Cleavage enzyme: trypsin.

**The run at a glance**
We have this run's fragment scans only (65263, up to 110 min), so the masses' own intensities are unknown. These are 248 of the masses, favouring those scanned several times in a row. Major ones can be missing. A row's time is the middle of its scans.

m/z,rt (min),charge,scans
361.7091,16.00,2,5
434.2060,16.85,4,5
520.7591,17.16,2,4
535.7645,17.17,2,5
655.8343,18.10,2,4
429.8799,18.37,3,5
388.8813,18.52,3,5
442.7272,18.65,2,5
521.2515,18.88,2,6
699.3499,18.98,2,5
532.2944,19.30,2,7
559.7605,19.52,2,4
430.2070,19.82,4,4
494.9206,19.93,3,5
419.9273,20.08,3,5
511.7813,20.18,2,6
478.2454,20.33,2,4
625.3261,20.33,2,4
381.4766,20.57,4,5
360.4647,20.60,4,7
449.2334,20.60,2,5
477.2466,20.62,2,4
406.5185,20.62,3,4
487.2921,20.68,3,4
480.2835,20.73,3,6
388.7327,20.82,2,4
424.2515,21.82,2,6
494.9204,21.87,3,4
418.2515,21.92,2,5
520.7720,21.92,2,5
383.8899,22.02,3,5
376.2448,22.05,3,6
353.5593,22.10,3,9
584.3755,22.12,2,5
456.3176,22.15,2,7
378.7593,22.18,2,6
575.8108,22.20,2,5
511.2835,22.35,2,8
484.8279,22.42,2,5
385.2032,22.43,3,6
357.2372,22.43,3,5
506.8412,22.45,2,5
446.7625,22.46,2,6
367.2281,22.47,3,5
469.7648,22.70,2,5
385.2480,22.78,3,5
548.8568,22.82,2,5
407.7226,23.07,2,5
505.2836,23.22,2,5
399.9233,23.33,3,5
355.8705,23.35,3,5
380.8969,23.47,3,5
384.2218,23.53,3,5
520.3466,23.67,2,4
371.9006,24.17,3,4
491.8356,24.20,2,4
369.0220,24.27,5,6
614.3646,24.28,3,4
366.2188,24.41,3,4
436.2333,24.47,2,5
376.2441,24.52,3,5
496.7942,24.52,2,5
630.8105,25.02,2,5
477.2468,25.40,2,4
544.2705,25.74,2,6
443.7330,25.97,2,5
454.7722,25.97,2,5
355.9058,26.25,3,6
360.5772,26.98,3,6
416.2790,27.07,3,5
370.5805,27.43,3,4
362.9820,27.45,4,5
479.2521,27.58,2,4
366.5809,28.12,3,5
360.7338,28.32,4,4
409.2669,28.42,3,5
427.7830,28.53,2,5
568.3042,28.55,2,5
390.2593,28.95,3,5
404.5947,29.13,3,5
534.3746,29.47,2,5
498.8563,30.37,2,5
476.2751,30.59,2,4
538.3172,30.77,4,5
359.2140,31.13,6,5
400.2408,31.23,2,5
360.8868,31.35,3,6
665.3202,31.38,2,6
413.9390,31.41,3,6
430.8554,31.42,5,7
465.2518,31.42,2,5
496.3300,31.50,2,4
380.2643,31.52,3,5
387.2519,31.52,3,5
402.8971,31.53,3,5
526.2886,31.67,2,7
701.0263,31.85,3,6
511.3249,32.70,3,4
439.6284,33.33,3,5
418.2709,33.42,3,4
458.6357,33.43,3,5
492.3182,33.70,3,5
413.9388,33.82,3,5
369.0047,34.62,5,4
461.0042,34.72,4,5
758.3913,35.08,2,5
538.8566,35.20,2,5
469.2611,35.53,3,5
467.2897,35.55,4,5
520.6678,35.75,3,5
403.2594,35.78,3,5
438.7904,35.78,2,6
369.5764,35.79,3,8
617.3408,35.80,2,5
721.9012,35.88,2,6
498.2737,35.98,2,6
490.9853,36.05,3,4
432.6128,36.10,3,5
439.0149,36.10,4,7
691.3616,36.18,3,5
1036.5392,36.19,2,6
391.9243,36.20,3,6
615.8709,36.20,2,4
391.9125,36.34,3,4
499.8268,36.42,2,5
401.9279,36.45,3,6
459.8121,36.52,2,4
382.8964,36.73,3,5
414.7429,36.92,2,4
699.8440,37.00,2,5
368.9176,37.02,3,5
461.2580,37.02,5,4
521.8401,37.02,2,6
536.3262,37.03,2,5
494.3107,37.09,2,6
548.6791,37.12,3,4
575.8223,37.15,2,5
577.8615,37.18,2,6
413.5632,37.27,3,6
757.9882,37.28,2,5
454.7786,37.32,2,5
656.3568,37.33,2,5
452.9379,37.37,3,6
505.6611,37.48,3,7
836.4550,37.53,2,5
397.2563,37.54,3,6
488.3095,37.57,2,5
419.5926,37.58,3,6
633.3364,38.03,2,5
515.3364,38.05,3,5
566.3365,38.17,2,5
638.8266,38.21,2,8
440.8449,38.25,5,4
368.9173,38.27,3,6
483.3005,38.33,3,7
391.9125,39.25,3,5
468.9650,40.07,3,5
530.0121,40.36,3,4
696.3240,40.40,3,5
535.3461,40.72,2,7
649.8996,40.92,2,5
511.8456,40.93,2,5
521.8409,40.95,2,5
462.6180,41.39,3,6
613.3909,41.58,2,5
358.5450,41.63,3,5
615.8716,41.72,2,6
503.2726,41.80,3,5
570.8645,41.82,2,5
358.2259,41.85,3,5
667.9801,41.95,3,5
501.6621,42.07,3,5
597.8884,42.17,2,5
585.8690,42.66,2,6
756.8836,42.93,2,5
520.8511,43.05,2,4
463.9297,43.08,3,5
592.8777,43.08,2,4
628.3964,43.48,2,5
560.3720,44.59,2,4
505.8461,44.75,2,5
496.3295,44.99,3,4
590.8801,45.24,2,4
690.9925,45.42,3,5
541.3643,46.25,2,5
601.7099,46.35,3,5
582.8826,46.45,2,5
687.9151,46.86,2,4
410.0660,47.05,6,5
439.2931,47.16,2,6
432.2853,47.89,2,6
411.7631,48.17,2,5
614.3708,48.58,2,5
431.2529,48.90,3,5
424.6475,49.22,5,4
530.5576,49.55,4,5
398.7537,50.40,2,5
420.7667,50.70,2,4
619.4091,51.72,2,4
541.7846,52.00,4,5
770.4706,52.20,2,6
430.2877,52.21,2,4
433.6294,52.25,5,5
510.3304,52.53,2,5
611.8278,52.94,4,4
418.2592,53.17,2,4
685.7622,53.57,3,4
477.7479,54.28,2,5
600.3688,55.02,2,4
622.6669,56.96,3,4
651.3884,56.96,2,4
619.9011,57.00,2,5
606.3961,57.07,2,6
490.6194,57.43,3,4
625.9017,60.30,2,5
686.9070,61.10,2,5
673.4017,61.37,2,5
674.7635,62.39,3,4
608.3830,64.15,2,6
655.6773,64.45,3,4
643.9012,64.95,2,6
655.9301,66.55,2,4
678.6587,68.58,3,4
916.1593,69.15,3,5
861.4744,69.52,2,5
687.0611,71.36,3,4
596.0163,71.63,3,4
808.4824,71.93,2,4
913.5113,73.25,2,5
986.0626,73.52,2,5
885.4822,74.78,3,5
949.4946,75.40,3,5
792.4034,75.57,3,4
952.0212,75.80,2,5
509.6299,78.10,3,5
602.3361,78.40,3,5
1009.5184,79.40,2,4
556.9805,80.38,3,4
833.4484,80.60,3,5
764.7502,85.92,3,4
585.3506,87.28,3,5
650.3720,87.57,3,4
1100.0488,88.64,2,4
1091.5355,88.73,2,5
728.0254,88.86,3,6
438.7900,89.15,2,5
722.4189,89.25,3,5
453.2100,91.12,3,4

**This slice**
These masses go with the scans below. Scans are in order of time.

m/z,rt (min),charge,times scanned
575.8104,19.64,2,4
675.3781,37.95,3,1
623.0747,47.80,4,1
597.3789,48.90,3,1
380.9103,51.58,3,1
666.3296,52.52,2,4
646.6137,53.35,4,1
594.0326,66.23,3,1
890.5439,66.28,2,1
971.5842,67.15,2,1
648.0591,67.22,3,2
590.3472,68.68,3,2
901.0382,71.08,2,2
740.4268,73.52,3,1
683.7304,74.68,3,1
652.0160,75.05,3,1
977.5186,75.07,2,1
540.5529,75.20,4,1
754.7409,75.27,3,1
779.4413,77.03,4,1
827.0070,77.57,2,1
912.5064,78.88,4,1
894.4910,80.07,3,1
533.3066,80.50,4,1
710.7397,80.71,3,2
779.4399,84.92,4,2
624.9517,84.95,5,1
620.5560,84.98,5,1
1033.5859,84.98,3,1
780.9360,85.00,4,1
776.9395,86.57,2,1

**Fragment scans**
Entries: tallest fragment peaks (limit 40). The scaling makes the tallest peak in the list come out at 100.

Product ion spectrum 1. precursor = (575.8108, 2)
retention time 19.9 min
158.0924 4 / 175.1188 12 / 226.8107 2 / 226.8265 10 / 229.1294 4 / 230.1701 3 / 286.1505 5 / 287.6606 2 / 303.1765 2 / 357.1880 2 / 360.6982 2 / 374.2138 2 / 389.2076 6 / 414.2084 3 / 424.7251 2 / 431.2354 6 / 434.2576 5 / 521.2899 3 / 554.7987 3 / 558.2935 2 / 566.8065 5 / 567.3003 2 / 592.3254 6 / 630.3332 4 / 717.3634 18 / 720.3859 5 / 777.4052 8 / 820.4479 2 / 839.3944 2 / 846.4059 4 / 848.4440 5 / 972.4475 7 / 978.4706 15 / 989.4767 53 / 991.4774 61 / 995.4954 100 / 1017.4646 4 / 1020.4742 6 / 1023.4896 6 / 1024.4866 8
Call: [TMTpro]-ESAQGAGAR (prob. 99%)
Labelled peaks:
158.09,y1-NH3
175.12,y1
229.13,y2-NH3
286.15,y3-NH3
303.18,y3
357.19,y4-NH3
374.21,y4
414.21,y5-NH3
431.24,y5
434.26,b1
521.29,b2
566.81,precursor-H2O^2+
567.30,precursor-NH3^2+
592.33,b3
630.33,y7
717.36,y8
720.39,b4
777.41,b5
820.45,a6
848.44,b6

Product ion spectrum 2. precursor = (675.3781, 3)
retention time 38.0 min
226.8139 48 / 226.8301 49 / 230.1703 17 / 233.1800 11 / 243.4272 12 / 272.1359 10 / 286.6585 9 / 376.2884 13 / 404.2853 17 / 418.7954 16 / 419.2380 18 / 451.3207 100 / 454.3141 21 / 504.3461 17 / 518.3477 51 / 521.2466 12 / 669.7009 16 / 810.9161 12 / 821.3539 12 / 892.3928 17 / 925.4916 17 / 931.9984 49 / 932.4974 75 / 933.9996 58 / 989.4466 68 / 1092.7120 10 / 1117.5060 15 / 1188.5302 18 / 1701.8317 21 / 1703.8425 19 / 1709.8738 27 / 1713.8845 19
Call: [TMTpro]-VK[TMTpro]AQPAGNETMNR (prob. 99%)
Labelled peaks:
272.14,y2-NH3
376.29,a1
404.29,b1
418.80,b2^2+
454.31,b3^2+
518.35,b4^2+
521.25,y4
669.70,precursor-NH3^3+
810.92,y12^2+
821.35,y7
892.39,y8
925.49,b12^2+
989.45,y9
1117.51,y10
1188.53,y11

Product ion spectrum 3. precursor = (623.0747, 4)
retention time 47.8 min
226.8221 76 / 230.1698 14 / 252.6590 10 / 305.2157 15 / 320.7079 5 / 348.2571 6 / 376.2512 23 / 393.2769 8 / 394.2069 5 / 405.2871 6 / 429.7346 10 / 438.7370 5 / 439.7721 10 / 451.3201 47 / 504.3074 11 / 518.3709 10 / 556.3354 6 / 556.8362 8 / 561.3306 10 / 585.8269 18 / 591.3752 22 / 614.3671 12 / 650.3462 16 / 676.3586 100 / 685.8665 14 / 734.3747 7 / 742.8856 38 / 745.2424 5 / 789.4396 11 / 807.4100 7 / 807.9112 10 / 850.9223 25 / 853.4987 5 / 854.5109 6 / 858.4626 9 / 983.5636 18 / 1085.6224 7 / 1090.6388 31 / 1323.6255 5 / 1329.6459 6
Call: [TMTpro]-AQGDISENAEYEAAK[TMTpro]ER (prob. 99%)
Labelled peaks:
305.22,cleaved tag
348.26,a1
376.25,b1
439.77,y5^2+
504.31,b2
561.33,b3
585.83,y7^2+
650.35,y8^2+
676.36,b4
685.87,y9^2+
734.37,y10-NH3^2+
742.89,y10^2+
789.44,b5
807.41,y11^2+
807.91,y11^2+ isotope
850.92,y12^2+
858.46,b6-H2O

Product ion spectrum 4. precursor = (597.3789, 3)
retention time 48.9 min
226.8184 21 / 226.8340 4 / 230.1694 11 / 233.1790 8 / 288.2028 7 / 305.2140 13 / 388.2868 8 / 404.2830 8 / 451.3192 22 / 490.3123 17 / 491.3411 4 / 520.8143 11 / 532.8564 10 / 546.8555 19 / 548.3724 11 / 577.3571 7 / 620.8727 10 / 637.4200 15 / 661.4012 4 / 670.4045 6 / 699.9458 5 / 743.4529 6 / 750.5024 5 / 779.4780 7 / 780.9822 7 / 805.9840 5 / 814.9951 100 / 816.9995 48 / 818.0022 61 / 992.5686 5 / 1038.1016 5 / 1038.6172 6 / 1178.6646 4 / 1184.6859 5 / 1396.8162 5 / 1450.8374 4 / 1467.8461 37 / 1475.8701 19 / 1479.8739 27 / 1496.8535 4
Call: [TMTpro]-SSK[TMTpro]EISVK[TMTpro] (prob. 90%)
Labelled peaks:
305.21,cleaved tag
451.32,y1
520.81,b4^2+
577.36,b5^2+
620.87,b6^2+
637.42,y3
661.40,b7-H2O^2+
670.40,b7^2+
699.95,y7^2+
750.50,y4

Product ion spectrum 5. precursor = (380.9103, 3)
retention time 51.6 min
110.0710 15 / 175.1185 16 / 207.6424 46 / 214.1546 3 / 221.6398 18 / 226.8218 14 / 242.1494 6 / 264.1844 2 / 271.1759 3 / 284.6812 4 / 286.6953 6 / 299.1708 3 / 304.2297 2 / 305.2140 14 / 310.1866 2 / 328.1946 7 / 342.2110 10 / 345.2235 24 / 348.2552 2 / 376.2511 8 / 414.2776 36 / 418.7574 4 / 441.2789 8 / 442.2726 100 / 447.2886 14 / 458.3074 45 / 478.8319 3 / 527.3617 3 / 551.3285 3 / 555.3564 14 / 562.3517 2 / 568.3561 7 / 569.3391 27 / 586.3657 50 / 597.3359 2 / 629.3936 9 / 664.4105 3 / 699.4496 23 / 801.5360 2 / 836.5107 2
Call: [TMTpro]-HIQLGLR (prob. 50%); alternatively [TMTpro]-HLQIGIR (prob. 50%)
Labelled peaks (best match):
110.07,H immonium
175.12,y1
214.15,internal IQ-CO
221.64,b1^2+
242.15,internal IQ
271.18,y2-NH3
299.17,internal QLG
305.21,cleaved tag
328.19,y3-NH3
342.21,b3^2+
345.22,y3
414.28,a1
441.28,y4-NH3
442.27,b1
458.31,y4
527.36,a2
555.36,b2
569.34,y5-NH3
586.37,y5
699.45,y6

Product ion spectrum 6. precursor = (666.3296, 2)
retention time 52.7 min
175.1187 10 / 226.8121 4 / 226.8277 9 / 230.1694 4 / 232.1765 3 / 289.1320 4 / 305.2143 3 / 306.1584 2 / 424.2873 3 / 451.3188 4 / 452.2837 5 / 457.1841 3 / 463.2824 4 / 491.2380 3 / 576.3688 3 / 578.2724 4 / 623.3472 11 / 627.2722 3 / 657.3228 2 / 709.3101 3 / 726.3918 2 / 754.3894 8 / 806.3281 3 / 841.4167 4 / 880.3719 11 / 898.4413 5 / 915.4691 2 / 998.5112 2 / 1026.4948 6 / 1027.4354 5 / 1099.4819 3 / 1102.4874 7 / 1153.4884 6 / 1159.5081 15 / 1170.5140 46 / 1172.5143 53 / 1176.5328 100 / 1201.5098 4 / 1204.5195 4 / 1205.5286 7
Call: [TMTpro]-FGNMSGQMR (prob. 99%)
Labelled peaks:
175.12,y1
289.13,y2-NH3
305.21,cleaved tag
306.16,y2
424.29,a1
452.28,b1
491.24,y4
578.27,y5
623.35,b3
657.32,precursor-H2O^2+
709.31,y6
726.39,a4
754.39,b4
806.33,y7-NH3
841.42,b5
880.37,y8
898.44,b6
1026.49,b7

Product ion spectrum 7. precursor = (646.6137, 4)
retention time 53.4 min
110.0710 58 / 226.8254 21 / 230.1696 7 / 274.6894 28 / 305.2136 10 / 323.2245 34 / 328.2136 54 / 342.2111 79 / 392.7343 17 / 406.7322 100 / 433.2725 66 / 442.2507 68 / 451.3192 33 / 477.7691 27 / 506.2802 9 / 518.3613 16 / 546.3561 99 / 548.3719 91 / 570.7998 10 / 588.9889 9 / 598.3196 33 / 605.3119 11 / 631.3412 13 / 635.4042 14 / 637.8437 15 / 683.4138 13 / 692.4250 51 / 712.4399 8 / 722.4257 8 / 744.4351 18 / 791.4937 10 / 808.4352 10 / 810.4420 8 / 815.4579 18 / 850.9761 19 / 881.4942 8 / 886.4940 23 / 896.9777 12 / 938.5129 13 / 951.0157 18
Call: unknown

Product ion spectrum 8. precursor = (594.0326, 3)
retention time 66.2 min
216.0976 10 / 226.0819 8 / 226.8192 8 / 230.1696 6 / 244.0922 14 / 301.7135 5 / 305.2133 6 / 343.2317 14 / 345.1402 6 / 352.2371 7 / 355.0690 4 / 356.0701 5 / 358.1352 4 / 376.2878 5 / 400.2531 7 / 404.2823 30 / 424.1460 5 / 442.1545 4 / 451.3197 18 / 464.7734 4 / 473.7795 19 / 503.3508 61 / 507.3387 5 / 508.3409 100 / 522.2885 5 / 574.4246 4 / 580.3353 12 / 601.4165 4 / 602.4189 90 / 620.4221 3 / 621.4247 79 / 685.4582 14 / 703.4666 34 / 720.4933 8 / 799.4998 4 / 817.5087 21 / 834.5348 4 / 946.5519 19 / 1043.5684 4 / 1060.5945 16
Call: [TMTpro]-VVVTNENVLGK[TMTpro] (prob. 99%)
Labelled peaks:
216.10,internal TN
226.08,internal NE-H2O
244.09,internal NE
305.21,cleaved tag
345.14,internal TNE
352.24,y4-NH3^2+
358.14,internal NEN
376.29,a1
404.28,b1
451.32,y1
473.78,y6-NH3^2+
503.35,b2
508.34,y2
574.42,a3
602.42,b3
621.42,y3
685.46,b4-H2O
703.47,b4
720.49,y4
799.50,b5-H2O
817.51,b5
834.53,y5
946.55,b6
1043.57,b7-NH3
1060.59,b7

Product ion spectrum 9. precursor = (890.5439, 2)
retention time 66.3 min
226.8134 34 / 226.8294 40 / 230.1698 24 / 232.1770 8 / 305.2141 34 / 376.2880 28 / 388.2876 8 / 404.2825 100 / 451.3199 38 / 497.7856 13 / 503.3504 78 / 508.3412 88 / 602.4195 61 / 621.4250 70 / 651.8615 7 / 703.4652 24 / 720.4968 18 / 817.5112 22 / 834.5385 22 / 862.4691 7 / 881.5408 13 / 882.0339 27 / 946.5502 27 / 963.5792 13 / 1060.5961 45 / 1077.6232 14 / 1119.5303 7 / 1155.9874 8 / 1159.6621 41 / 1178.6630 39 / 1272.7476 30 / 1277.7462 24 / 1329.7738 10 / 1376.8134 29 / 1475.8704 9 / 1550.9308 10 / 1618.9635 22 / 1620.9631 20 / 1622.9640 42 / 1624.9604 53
Same neutral mass as scan 8, at another charge and at about the same time. The peaks in common include scan 8's b5, b6, b7, y1, y2, y3, y4 and y5.
Call: [TMTpro]-VVVTNENVLGK[TMTpro] (prob. 99%)
Labelled peaks:
305.21,cleaved tag
376.29,a1
404.28,b1
451.32,y1
503.35,b2
508.34,y2
602.42,b3
621.43,y3
703.47,b4
720.50,y4
817.51,b5
834.54,y5
881.54,precursor-H2O^2+
882.03,precursor-NH3^2+
946.55,b6
963.58,y6
1060.60,b7
1077.62,y7
1159.66,b8
1178.66,y8
1272.75,b9
1277.75,y9
1329.77,b10
1376.81,y10

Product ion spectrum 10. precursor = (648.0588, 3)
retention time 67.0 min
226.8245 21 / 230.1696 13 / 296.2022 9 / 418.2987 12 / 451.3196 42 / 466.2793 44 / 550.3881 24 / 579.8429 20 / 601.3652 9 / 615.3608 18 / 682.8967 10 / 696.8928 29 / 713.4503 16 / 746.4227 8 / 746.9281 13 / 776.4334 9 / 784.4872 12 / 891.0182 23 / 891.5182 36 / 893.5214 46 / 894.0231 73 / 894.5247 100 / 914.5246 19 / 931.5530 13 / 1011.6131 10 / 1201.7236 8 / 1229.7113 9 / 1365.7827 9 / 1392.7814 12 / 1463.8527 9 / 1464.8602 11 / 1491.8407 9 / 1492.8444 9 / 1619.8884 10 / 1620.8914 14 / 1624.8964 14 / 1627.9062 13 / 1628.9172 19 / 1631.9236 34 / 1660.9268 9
Call: [TMTpro]-ILREDVQAYVK[TMTpro] (prob. 99%)
Labelled peaks:
418.30,b1
451.32,y1
466.28,b5^2+
550.39,y2
579.84,b7^2+
615.36,b8^2+
696.89,b9^2+
713.45,y3
746.42,b10^2+
746.93,b10^2+ isotope
784.49,y4
914.52,b5-NH3
931.55,b5
1011.61,y6
1201.72,a8
1229.71,b8
1392.78,b9
1463.85,a10
1464.86,a10 isotope
1491.84,b10
1492.84,b10 isotope

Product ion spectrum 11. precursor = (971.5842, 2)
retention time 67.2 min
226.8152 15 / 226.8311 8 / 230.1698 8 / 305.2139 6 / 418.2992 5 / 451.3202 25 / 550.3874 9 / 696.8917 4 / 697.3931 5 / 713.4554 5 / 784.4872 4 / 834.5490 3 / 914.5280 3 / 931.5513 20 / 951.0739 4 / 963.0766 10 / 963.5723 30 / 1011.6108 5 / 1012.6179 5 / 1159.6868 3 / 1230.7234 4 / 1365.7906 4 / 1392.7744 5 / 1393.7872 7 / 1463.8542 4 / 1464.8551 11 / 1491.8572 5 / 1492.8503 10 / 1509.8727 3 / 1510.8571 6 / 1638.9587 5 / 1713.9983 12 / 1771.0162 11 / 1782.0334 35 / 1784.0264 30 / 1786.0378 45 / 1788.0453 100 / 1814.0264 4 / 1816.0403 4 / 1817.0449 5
The same neutral mass as scan 10, at another charge and at about the same time. Shared peaks include that scan's b9, b9^2+, b10, y1, y2, y3, y4 and y6.
Call: [TMTpro]-ILREDVQAYVK[TMTpro] (prob. 99%)
Labelled peaks:
305.21,cleaved tag
418.30,b1
451.32,y1
550.39,y2
696.89,b9^2+
697.39,y9-H2O^2+
713.46,y3
784.49,y4
914.53,b5-NH3
931.55,b5
963.08,precursor-NH3^2+
1011.61,y6
1012.62,b6-H2O
1392.77,b9
1393.79,y9-H2O
1463.85,a10
1491.86,b10

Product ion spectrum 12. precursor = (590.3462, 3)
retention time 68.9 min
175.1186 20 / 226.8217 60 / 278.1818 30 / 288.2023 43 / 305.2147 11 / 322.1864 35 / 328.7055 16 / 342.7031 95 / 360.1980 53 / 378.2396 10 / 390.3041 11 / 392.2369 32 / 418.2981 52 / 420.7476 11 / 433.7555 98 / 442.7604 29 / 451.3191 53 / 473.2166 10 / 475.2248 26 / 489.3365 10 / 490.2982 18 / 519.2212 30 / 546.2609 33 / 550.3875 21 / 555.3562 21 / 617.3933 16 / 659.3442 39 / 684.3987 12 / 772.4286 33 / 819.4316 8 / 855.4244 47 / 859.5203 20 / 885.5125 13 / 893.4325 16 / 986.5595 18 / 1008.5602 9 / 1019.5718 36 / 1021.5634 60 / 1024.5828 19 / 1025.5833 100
Call: [TMTpro]-IHEVTLILAN[Deamidated]GQR (prob. 98%)
Labelled peaks:
175.12,y1
278.18,b2^2+
305.21,cleaved tag
342.70,b3^2+
360.20,y3
390.30,a1
392.24,b4^2+
418.30,b1
433.76,b5-H2O^2+
442.76,b5^2+
475.22,y4
490.30,b6-H2O^2+
546.26,y5
555.36,b2
659.34,y6
684.40,b3
772.43,y7
885.51,y8
986.56,y9

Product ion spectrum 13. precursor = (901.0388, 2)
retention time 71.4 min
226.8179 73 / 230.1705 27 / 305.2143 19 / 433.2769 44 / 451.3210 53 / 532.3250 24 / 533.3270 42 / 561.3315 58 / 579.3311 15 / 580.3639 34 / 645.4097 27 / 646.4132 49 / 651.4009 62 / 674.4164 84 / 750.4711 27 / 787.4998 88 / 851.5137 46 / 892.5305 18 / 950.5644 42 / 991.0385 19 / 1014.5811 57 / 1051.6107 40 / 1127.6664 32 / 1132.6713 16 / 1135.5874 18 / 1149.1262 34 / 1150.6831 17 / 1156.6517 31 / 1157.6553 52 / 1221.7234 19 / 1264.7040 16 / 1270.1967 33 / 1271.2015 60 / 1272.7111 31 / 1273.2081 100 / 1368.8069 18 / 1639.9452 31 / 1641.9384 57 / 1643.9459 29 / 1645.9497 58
Call: [TMTpro]-QQLLYTVAEK[TMTpro] (prob. 99%)
Labelled peaks:
305.21,cleaved tag
433.28,b1
451.32,y1
561.33,b2
580.36,y2
651.40,y3
674.42,b3
750.47,y4
787.50,b4
851.51,y5
892.53,precursor-NH3^2+
950.56,b5
1014.58,y6
1051.61,b6
1127.67,y7
1132.67,b7-H2O
1150.68,b7
1221.72,b8
1368.81,y9

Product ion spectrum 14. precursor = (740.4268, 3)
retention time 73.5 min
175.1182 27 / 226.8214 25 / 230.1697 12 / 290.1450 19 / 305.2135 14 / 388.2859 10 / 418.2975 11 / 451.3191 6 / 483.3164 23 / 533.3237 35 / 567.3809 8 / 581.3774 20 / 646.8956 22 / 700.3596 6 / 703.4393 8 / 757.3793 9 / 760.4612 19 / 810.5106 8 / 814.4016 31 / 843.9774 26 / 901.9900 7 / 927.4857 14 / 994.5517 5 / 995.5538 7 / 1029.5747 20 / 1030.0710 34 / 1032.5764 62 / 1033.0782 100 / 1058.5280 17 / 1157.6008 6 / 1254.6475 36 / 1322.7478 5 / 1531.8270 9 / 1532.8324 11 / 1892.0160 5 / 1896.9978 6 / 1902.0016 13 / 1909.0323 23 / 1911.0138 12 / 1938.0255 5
Call: [TMTpro]-LDK[TMTpro]PVMLGGPLAEDR (prob. 99%)
Labelled peaks:
175.12,y1
290.15,y2
305.21,cleaved tag
418.30,b1
483.32,b3^2+
533.32,b2
581.38,b5^2+
646.90,b6^2+
700.36,y6
703.44,b7^2+
757.38,y7
760.46,b9^2+
814.40,y8
843.98,y13^2+
927.49,y9
1058.53,y10
1157.60,y11
1254.65,y12

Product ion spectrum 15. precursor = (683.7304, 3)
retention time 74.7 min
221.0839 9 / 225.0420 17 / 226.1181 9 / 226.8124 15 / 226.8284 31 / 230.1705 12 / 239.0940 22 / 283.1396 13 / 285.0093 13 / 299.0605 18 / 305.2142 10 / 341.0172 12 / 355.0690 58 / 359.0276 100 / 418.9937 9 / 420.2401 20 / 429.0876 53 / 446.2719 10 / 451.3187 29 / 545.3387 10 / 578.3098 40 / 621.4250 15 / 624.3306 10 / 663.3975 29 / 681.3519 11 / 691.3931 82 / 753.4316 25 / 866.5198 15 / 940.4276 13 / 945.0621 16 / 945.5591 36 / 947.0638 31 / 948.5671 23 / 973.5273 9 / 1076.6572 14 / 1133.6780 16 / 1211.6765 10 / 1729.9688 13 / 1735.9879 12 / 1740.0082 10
Call: [TMTpro]-DTGLPQGPLIAHVIASR (prob. 99%)
Labelled peaks:
283.14,internal PQG
305.21,cleaved tag
420.24,b1
446.27,y4
545.34,y5
578.31,b3
663.40,a4
691.39,b4
753.43,y7
866.52,y8
973.53,b7
1076.66,y10
1133.68,y11

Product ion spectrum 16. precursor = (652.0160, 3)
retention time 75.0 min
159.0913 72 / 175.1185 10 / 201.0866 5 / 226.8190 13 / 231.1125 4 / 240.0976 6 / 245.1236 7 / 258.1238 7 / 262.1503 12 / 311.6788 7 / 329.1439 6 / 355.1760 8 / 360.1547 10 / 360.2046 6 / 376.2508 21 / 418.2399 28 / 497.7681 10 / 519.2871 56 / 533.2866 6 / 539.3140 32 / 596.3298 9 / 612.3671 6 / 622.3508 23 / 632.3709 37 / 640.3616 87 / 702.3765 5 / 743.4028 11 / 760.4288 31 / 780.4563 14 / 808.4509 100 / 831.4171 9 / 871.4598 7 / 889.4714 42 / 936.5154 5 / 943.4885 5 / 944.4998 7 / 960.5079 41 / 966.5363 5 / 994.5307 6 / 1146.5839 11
Call: [TMTpro]-AYTPAWAEQITGVSR (prob. 99%)
Labelled peaks:
159.09,W immonium
175.12,y1
201.09,internal AE
245.12,y2-NH3
258.12,internal AW
262.15,y2
329.14,internal AEQ
355.18,internal PAW
376.25,b1
418.24,y4
519.29,y5
539.31,b2
612.37,a3
622.35,b3-H2O
632.37,y6
640.36,b3
743.40,y7-NH3
760.43,y7
780.46,a5
808.45,b5
871.46,y8-H2O
889.47,y8
943.49,y9-NH3
960.51,y9
966.54,a6
994.53,b6
1146.58,y10

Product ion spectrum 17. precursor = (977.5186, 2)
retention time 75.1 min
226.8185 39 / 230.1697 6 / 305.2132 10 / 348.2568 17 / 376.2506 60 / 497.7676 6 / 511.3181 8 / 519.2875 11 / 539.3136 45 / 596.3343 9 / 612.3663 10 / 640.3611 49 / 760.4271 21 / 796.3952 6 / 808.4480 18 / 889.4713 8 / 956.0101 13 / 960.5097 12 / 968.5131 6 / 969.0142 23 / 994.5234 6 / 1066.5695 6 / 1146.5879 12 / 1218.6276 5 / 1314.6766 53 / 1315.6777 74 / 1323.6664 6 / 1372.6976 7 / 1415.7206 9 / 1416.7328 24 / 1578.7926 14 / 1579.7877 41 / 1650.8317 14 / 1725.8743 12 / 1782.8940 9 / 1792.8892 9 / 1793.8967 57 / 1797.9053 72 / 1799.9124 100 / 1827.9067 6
Same neutral mass as scan 16, in a different charge state and at about the same time. Shared peaks include scan 16's b3, b5, b6, y5, y7, y8, y9 and y10.
Call: [TMTpro]-AYTPAWAEQITGVSR (prob. 99%)
Labelled peaks:
305.21,cleaved tag
348.26,a1
376.25,b1
511.32,a2
519.29,y5
539.31,b2
612.37,a3
640.36,b3
760.43,y7
808.45,b5
889.47,y8
960.51,y9
968.51,precursor-H2O^2+
969.01,precursor-NH3^2+
994.52,b6
1146.59,y10
1314.68,y12
1315.68,y12 isotope
1415.72,y13
1578.79,y14

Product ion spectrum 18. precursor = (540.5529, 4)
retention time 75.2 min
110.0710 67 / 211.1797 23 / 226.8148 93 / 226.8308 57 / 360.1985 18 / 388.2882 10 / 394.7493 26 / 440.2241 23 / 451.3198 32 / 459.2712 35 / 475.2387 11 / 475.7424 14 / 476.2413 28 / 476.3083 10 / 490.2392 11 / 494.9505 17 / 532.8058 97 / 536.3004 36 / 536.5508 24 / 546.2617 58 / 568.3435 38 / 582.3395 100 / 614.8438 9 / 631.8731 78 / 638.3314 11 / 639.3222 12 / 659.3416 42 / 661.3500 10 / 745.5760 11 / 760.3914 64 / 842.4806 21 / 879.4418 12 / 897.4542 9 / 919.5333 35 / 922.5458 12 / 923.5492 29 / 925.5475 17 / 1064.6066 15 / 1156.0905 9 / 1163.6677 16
Call: [TMTpro]-RVLDEFVVHTLGENAR (prob. 99%)
Labelled peaks:
110.07,H immonium
360.20,y3
394.75,b4^2+
440.22,y8-H2O^2+
459.27,b5^2+
532.81,b6^2+
536.30,precursor-NH3^4+
536.55,precursor-NH3^4+ isotope
546.26,y5
582.34,b7^2+
631.87,b8^2+
659.34,y6
760.39,y7
879.44,y8-H2O
897.45,y8
1064.61,b6
1163.67,b7

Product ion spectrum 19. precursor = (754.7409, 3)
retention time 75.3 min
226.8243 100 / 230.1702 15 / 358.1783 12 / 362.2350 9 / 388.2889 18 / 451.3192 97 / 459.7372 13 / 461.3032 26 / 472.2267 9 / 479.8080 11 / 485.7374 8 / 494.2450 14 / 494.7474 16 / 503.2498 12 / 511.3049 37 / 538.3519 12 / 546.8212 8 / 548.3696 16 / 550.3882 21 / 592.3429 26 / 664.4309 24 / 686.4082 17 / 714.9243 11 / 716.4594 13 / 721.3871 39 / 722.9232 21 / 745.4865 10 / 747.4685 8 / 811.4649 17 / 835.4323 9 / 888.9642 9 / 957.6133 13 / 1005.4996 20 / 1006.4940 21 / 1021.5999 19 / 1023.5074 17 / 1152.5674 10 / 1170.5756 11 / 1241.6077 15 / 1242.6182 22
Call: [TMTpro]-GVMENTSFAPLM[Oxidation]NVK[TMTpro] (prob. 99%)
Labelled peaks:
358.18,internal PLM[Oxidation]
362.24,b1
451.32,y1
461.30,b2
511.30,y6^2+
546.82,y7^2+
550.39,y2
592.34,b3
664.43,y3
721.39,b4
747.47,y4-CH4SO
811.46,y4
835.43,b5
1005.50,b7-H2O
1006.49,b7-H2O isotope
1021.60,y6
1023.51,b7
1152.57,b8-H2O
1170.58,b8
1241.61,b9
1242.62,b9 isotope

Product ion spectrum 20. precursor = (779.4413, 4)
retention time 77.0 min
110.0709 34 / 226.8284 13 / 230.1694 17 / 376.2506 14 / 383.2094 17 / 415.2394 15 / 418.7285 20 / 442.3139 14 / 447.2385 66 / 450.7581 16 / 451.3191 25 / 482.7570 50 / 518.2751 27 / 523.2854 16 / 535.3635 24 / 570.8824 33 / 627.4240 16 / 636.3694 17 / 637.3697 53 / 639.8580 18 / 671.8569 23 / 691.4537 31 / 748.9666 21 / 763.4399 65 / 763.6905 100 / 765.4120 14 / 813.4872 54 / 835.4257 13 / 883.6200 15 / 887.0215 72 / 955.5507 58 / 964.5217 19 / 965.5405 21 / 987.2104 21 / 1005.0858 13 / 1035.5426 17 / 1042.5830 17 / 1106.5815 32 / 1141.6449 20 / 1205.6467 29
Call: [TMTpro]-AM[Oxidation]IEAGAAAVHFEDQLASVK[TMTpro]K[TMTpro] (prob. 85%); alternatively [TMTpro]-SMIEAGAAAVHFEDQLASVK[TMTpro]K[TMTpro] (prob. 15%)
Labelled peaks (best match):
110.07,H immonium
376.25,b1
442.31,y2^2+
451.32,y1
523.29,b2
535.36,y4^2+
570.88,y5^2+
627.42,y6^2+
636.37,b3
637.37,y11^3+
671.86,b11^2+
691.45,y7^2+
748.97,y8^2+
763.44,precursor-CH4SO^4+
763.69,precursor-CH4SO^4+ isotope
765.41,b4
813.49,y9^2+
883.62,y2
887.02,y10^2+
955.55,y11^2+
1005.09,y12^2+
1035.54,b8
1042.58,b9-CH4SO
1106.58,b9
1141.64,b10-CH4SO
1205.65,b10

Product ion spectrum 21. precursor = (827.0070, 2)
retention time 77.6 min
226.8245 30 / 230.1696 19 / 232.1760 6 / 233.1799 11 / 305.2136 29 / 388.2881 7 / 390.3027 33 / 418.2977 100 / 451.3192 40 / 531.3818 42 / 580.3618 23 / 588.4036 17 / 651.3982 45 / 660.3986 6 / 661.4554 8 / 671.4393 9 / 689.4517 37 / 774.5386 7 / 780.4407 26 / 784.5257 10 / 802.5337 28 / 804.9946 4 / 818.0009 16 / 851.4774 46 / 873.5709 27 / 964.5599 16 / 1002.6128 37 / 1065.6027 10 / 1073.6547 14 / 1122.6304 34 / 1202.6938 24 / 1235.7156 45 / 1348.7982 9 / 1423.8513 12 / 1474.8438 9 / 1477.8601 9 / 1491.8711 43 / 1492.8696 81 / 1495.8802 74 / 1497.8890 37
Call: [TMTpro]-ILGTIAEAEK[TMTpro] (prob. 99%)
Labelled peaks:
305.21,cleaved tag
390.30,a1
418.30,b1
451.32,y1
531.38,b2
580.36,y2
588.40,b3
651.40,y3
661.46,a4
671.44,b4-H2O
689.45,b4
774.54,a5
780.44,y4
784.53,b5-H2O
802.53,b5
818.00,precursor-H2O^2+
851.48,y5
873.57,b6
964.56,y6
1002.61,b7
1065.60,y7
1073.65,b8
1122.63,y8
1202.69,b9
1235.72,y9

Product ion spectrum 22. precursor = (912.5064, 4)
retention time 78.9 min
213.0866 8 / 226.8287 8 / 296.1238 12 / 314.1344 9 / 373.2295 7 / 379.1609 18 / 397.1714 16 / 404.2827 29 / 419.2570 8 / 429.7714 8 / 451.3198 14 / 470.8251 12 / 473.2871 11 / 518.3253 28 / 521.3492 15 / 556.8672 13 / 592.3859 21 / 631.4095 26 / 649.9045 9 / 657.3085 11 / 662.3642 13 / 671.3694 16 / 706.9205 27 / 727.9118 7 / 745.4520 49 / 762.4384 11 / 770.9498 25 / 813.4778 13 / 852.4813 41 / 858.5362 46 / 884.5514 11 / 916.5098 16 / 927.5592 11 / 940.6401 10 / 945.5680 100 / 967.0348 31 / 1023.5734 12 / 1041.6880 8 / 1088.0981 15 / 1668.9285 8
Call: [TMTpro]-NVLNLSPDTTIEITQYQNDAATGK[TMTpro]K[TMTpro] (prob. 99%)
Labelled peaks:
213.09,internal PD
296.12,internal PDT-H2O
314.13,internal PDT
419.26,b1
451.32,y1
470.83,y3^2+
518.33,b2
521.35,y4^2+
556.87,y5^2+
592.39,y6^2+
631.41,b3
649.90,y7^2+
657.31,internal PDTTIE
706.92,y8^2+
745.45,b4
762.44,y9-NH3^2+
770.95,y9^2+
852.48,y10^2+
858.54,b5
916.51,y11^2+
927.56,b6-H2O
940.64,y3
945.57,b6
967.03,y12^2+
1023.57,y13^2+
1041.69,y4
1088.10,y14^2+

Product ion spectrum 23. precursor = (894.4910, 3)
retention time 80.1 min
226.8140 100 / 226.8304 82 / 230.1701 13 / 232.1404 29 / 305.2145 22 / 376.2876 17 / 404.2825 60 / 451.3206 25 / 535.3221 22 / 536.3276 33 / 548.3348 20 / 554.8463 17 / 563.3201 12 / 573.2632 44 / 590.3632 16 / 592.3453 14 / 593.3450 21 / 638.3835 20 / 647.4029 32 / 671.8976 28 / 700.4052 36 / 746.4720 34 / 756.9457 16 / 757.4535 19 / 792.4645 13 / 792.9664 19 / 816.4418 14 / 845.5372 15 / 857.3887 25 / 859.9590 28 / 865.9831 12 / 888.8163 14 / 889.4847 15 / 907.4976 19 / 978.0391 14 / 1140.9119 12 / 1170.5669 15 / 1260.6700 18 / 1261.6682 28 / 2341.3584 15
Call: [TMTpro]-K[TMTpro]ELEAYGIAQIFHPEDGR (prob. 99%)
Labelled peaks:
232.14,y2
305.21,cleaved tag
554.85,b4^2+
573.26,y5
590.36,b5^2+
671.90,b6^2+
700.41,b7^2+
756.95,b8^2+
757.45,b8^2+ isotope
792.46,b9^2+
792.97,b9^2+ isotope
857.39,y7
888.82,precursor-NH3^3+

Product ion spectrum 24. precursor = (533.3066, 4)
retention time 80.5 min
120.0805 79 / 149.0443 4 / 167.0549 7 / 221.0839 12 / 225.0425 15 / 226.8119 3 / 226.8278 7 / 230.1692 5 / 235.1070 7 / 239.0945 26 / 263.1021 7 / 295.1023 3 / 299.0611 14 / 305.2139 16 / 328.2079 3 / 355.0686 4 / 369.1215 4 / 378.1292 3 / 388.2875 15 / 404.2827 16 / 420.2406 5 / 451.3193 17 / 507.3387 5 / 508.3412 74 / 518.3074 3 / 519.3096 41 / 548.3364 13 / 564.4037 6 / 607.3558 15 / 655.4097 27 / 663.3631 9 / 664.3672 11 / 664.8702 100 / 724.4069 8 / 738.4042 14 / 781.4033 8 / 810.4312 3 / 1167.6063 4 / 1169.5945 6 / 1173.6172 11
Call: [TMTpro]-VDFDK[TMTpro]DFFGK[TMTpro] (prob. 99%)
Labelled peaks:
120.08,F immonium
235.11,internal DF-CO
263.10,internal DF
305.21,cleaved tag
328.21,y3^2+
378.13,internal DFD
404.28,b1
451.32,y1
508.34,y2
519.31,b2
548.34,internal DK[TMTpro]
607.36,b5^2+
655.41,y3
663.36,internal DK[TMTpro]D
664.87,b6^2+
724.41,y7-NH3^2+
738.40,b7^2+
781.40,b4
810.43,internal DFDK[TMTpro]

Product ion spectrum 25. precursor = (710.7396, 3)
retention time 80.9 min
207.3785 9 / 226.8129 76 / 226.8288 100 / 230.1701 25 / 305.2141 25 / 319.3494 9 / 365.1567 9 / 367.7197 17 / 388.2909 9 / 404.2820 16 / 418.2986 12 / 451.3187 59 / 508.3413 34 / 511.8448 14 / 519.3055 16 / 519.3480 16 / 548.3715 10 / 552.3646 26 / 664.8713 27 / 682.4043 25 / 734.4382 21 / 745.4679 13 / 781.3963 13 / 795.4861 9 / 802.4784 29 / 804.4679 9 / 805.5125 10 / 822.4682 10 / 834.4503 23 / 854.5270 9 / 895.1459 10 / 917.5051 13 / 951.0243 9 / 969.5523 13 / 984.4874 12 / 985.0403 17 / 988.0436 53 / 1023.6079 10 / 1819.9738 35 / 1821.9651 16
Same neutral mass as scan 24, at another charge and at about the same time. Shared peaks include scan 24's b1, b2, b4, b6^2+, y1 and y2.
Call: [TMTpro]-VDFDK[TMTpro]DFFGK[TMTpro] (prob. 99%)
Labelled peaks:
305.21,cleaved tag
404.28,b1
451.32,y1
508.34,y2
519.31,b2
664.87,b6^2+
781.40,b4
802.48,y4
917.51,y5

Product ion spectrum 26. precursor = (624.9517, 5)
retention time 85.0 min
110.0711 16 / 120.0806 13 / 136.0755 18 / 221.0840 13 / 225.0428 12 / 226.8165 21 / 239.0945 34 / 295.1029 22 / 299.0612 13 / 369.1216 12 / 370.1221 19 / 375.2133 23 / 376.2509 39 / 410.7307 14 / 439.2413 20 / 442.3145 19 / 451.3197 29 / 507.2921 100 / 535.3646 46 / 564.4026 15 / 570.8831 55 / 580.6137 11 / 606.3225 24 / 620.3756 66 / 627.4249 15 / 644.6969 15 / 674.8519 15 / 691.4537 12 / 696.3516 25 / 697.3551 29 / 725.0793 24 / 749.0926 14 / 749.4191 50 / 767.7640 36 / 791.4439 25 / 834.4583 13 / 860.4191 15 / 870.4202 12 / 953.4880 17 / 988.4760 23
Against scan 20, this peptide measures about 5.99 Da heavier. The peaks in common include scan 20's b1, y1, y2^2+, y4^2+, y5^2+, y6^2+ and y7^2+.
Call: [TMTpro]-AMIEAGAAAVHFEDQLASVK[TMTpro]K[TMTpro] with a sodium ion in place of a proton (+21.982 Da) (unlocalised) (prob. 90%)
Labelled peaks:
110.07,H immonium
120.08,F immonium
376.25,b1
442.31,y2^2+
451.32,y1
507.29,b2
535.36,y4^2+
570.88,y5^2+
620.38,b3
627.42,y6^2+
644.70,y11^3+
691.45,y7^2+
725.08,y14^3+
749.42,b4
767.76,y16^3+
791.44,y17^3+
834.46,y18^3+
870.42,b14^2+

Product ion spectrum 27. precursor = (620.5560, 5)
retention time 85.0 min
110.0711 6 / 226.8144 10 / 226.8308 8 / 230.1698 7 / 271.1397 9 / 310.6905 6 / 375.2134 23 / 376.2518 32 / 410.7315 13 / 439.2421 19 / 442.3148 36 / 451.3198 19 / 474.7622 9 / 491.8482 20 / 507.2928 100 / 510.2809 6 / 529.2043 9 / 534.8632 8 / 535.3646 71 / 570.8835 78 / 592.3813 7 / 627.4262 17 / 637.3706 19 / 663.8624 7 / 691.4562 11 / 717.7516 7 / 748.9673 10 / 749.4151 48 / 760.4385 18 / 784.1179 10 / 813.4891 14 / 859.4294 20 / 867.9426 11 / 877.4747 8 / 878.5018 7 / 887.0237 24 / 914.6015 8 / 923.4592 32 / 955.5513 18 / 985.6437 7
Relative to scan 20, this peptide measures about 15.99 Da lighter. Shared peaks include scan 20's y5^2+, y6^2+, y7^2+, y8^2+, y9^2+, y10^2+, y11^2+ and y11^3+. Moved by the same mass, divided by the ion's charge: that scan's b2 to 507.29, b4 to 749.42, b11^2+ to 663.86.
Call: [TMTpro]-AMIEAGAAAVHFEDQLASVK[TMTpro]K[TMTpro] (prob. 99%)
Labelled peaks:
110.07,H immonium
271.14,internal AGAA
376.25,b1
442.31,y2^2+
451.32,y1
491.85,y3^2+
507.29,b2
529.20,internal HFED
535.36,y4^2+
570.88,y5^2+
592.38,a3
627.43,y6^2+
637.37,y11^3+
663.86,b11^2+
691.46,y7^2+
717.75,y14^3+
748.97,y8^2+
749.42,b4
760.44,y16^3+
784.12,y17^3+
813.49,y9^2+
859.43,b14^2+
877.47,b6
878.50,y10-NH3^2+
887.02,y10^2+
923.46,b15^2+
955.55,y11^2+

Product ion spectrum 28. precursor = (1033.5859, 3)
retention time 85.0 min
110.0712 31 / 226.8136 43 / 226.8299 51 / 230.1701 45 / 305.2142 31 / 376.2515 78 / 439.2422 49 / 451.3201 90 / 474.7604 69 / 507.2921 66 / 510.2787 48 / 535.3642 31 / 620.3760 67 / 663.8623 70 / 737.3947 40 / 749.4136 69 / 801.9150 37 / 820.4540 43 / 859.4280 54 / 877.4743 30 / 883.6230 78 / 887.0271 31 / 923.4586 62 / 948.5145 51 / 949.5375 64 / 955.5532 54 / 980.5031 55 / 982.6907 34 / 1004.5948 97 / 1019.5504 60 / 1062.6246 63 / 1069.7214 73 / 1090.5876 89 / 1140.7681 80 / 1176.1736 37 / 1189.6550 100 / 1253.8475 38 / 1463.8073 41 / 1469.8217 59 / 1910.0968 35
Same neutral mass as scan 27, at another charge and at about the same time. Recurring here: scan 27's b6, b11^2+, b14^2+, b15^2+, y1, y4^2+, y10^2+ and y11^2+.
Call: [TMTpro]-AMIEAGAAAVHFEDQLASVK[TMTpro]K[TMTpro] (prob. 99%)
Labelled peaks:
110.07,H immonium
305.21,cleaved tag
376.25,b1
451.32,y1
507.29,b2
535.36,y4^2+
620.38,b3
663.86,b11^2+
737.39,b12^2+
749.41,b4
801.92,b13^2+
820.45,b5
859.43,b14^2+
877.47,b6
883.62,y2
887.03,y10^2+
923.46,b15^2+
948.51,b7
955.55,y11^2+
982.69,y3
1019.55,b8
1069.72,y4
1090.59,b9
1140.77,y5
1189.66,b10
1253.85,y6
1910.10,y11

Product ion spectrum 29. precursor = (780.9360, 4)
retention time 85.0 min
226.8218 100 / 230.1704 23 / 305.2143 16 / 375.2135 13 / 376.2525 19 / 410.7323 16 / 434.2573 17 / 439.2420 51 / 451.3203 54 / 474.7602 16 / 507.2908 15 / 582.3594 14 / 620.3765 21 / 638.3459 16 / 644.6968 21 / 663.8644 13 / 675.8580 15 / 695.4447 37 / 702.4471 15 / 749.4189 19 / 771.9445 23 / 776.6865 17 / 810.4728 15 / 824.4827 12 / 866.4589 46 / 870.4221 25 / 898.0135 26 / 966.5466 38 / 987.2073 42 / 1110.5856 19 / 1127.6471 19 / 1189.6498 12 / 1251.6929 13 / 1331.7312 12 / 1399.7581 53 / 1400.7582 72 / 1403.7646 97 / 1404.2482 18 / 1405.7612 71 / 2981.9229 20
Call: [TMTpro]-AMIEAGAAAVHFEDQLASVK[TMTpro]K[TMTpro] with a sodium ion in place of a proton (+21.982 Da) (unlocalised) (prob. 40%); alternatively other (prob. 60%)
Labelled peaks:
305.21,cleaved tag
376.25,b1
451.32,y1
507.29,b2
620.38,b3
644.70,y11^3+
663.86,b11^2+
749.42,b4
776.69,precursor-NH3^4+
824.48,y9^2+
870.42,b14^2+
898.01,y10^2+
966.55,y11^2+
1189.65,b10

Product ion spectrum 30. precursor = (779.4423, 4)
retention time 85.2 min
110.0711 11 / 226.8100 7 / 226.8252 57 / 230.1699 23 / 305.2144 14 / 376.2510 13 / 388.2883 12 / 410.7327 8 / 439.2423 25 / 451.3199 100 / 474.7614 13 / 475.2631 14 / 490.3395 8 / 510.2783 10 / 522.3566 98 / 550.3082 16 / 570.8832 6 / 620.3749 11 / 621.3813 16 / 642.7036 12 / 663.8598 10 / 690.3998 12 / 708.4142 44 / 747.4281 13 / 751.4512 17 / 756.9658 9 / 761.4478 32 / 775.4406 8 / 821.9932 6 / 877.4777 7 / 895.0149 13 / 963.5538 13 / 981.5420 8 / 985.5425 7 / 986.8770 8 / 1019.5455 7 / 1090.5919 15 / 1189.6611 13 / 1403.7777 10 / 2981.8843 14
Call: unidentified

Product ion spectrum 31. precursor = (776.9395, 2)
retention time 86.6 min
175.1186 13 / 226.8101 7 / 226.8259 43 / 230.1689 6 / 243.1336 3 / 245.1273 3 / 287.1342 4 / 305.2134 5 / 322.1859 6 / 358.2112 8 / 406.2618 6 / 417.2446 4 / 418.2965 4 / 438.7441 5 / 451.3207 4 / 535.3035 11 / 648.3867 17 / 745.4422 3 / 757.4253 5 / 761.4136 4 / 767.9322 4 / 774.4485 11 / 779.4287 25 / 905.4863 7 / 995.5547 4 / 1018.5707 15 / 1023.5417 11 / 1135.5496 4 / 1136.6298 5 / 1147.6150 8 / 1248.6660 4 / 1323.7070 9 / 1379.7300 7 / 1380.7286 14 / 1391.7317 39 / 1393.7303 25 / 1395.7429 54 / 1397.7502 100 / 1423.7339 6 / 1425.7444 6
Call: [TMTpro]-TEIMPFLLER (prob. 99%)
Labelled peaks:
175.12,y1
287.13,y2-NH3
305.21,cleaved tag
358.21,internal PFL
406.26,b1
417.24,y3
535.30,b2
648.39,b3
757.43,y6-NH3
761.41,b4-H2O
767.93,precursor-H2O^2+
774.45,y6
779.43,b4
905.49,y7
995.55,a6
1018.57,y8
1023.54,b6
1136.63,b7
1147.62,y9

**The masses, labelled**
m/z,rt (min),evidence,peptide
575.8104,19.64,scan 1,[TMTpro]-ESAQGAGAR
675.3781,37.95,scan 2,[TMTpro]-VK[TMTpro]AQPAGNETMNR
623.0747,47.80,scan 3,[TMTpro]-AQGDISENAEYEAAK[TMTpro]ER
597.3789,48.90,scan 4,[TMTpro]-SSK[TMTpro]EISVK[TMTpro]
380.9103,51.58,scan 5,[TMTpro]-HIQLGLR (I or L uncertain)
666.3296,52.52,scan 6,[TMTpro]-FGNMSGQMR
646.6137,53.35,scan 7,not assigned
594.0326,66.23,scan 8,[TMTpro]-VVVTNENVLGK[TMTpro]
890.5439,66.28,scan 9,[TMTpro]-VVVTNENVLGK[TMTpro]
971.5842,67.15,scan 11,[TMTpro]-ILREDVQAYVK[TMTpro]
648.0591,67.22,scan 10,[TMTpro]-ILREDVQAYVK[TMTpro]
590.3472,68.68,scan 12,[TMTpro]-IHEVTLILAN[Deamidated]GQR
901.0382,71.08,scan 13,[TMTpro]-QQLLYTVAEK[TMTpro]
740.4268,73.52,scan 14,[TMTpro]-LDK[TMTpro]PVMLGGPLAEDR
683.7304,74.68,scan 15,[TMTpro]-DTGLPQGPLIAHVIASR
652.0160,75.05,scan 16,[TMTpro]-AYTPAWAEQITGVSR
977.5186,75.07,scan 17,[TMTpro]-AYTPAWAEQITGVSR
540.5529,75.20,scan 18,[TMTpro]-RVLDEFVVHTLGENAR
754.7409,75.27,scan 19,[TMTpro]-GVMENTSFAPLM[Oxidation]NVK[TMTpro]
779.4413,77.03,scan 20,[TMTpro]-AM[Oxidation]IEAGAAAVHFEDQLASVK[TMTpro]K[TMTpro]
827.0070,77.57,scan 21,[TMTpro]-ILGTIAEAEK[TMTpro]
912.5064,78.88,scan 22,[TMTpro]-NVLNLSPDTTIEITQYQNDAATGK[TMTpro]K[TMTpro]
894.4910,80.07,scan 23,[TMTpro]-K[TMTpro]ELEAYGIAQIFHPEDGR
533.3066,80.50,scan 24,[TMTpro]-VDFDK[TMTpro]DFFGK[TMTpro]
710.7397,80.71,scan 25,[TMTpro]-VDFDK[TMTpro]DFFGK[TMTpro]
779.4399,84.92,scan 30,not assigned
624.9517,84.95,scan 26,[TMTpro]-AMIEAGAAAVHFEDQLASVK[TMTpro]K[TMTpro] with a sodium ion in place of a proton (+21.982 Da) (unlocalised)
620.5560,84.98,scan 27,[TMTpro]-AMIEAGAAAVHFEDQLASVK[TMTpro]K[TMTpro]
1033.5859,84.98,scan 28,[TMTpro]-AMIEAGAAAVHFEDQLASVK[TMTpro]K[TMTpro]
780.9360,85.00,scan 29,"[TMTpro]-AMIEAGAAAVHFEDQLASVK[TMTpro]K[TMTpro] and a sodium ion in place of a proton (+21.982 Da), position not fixed by the fragments (only a guess)"
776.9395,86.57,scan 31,[TMTpro]-TEIMPFLLER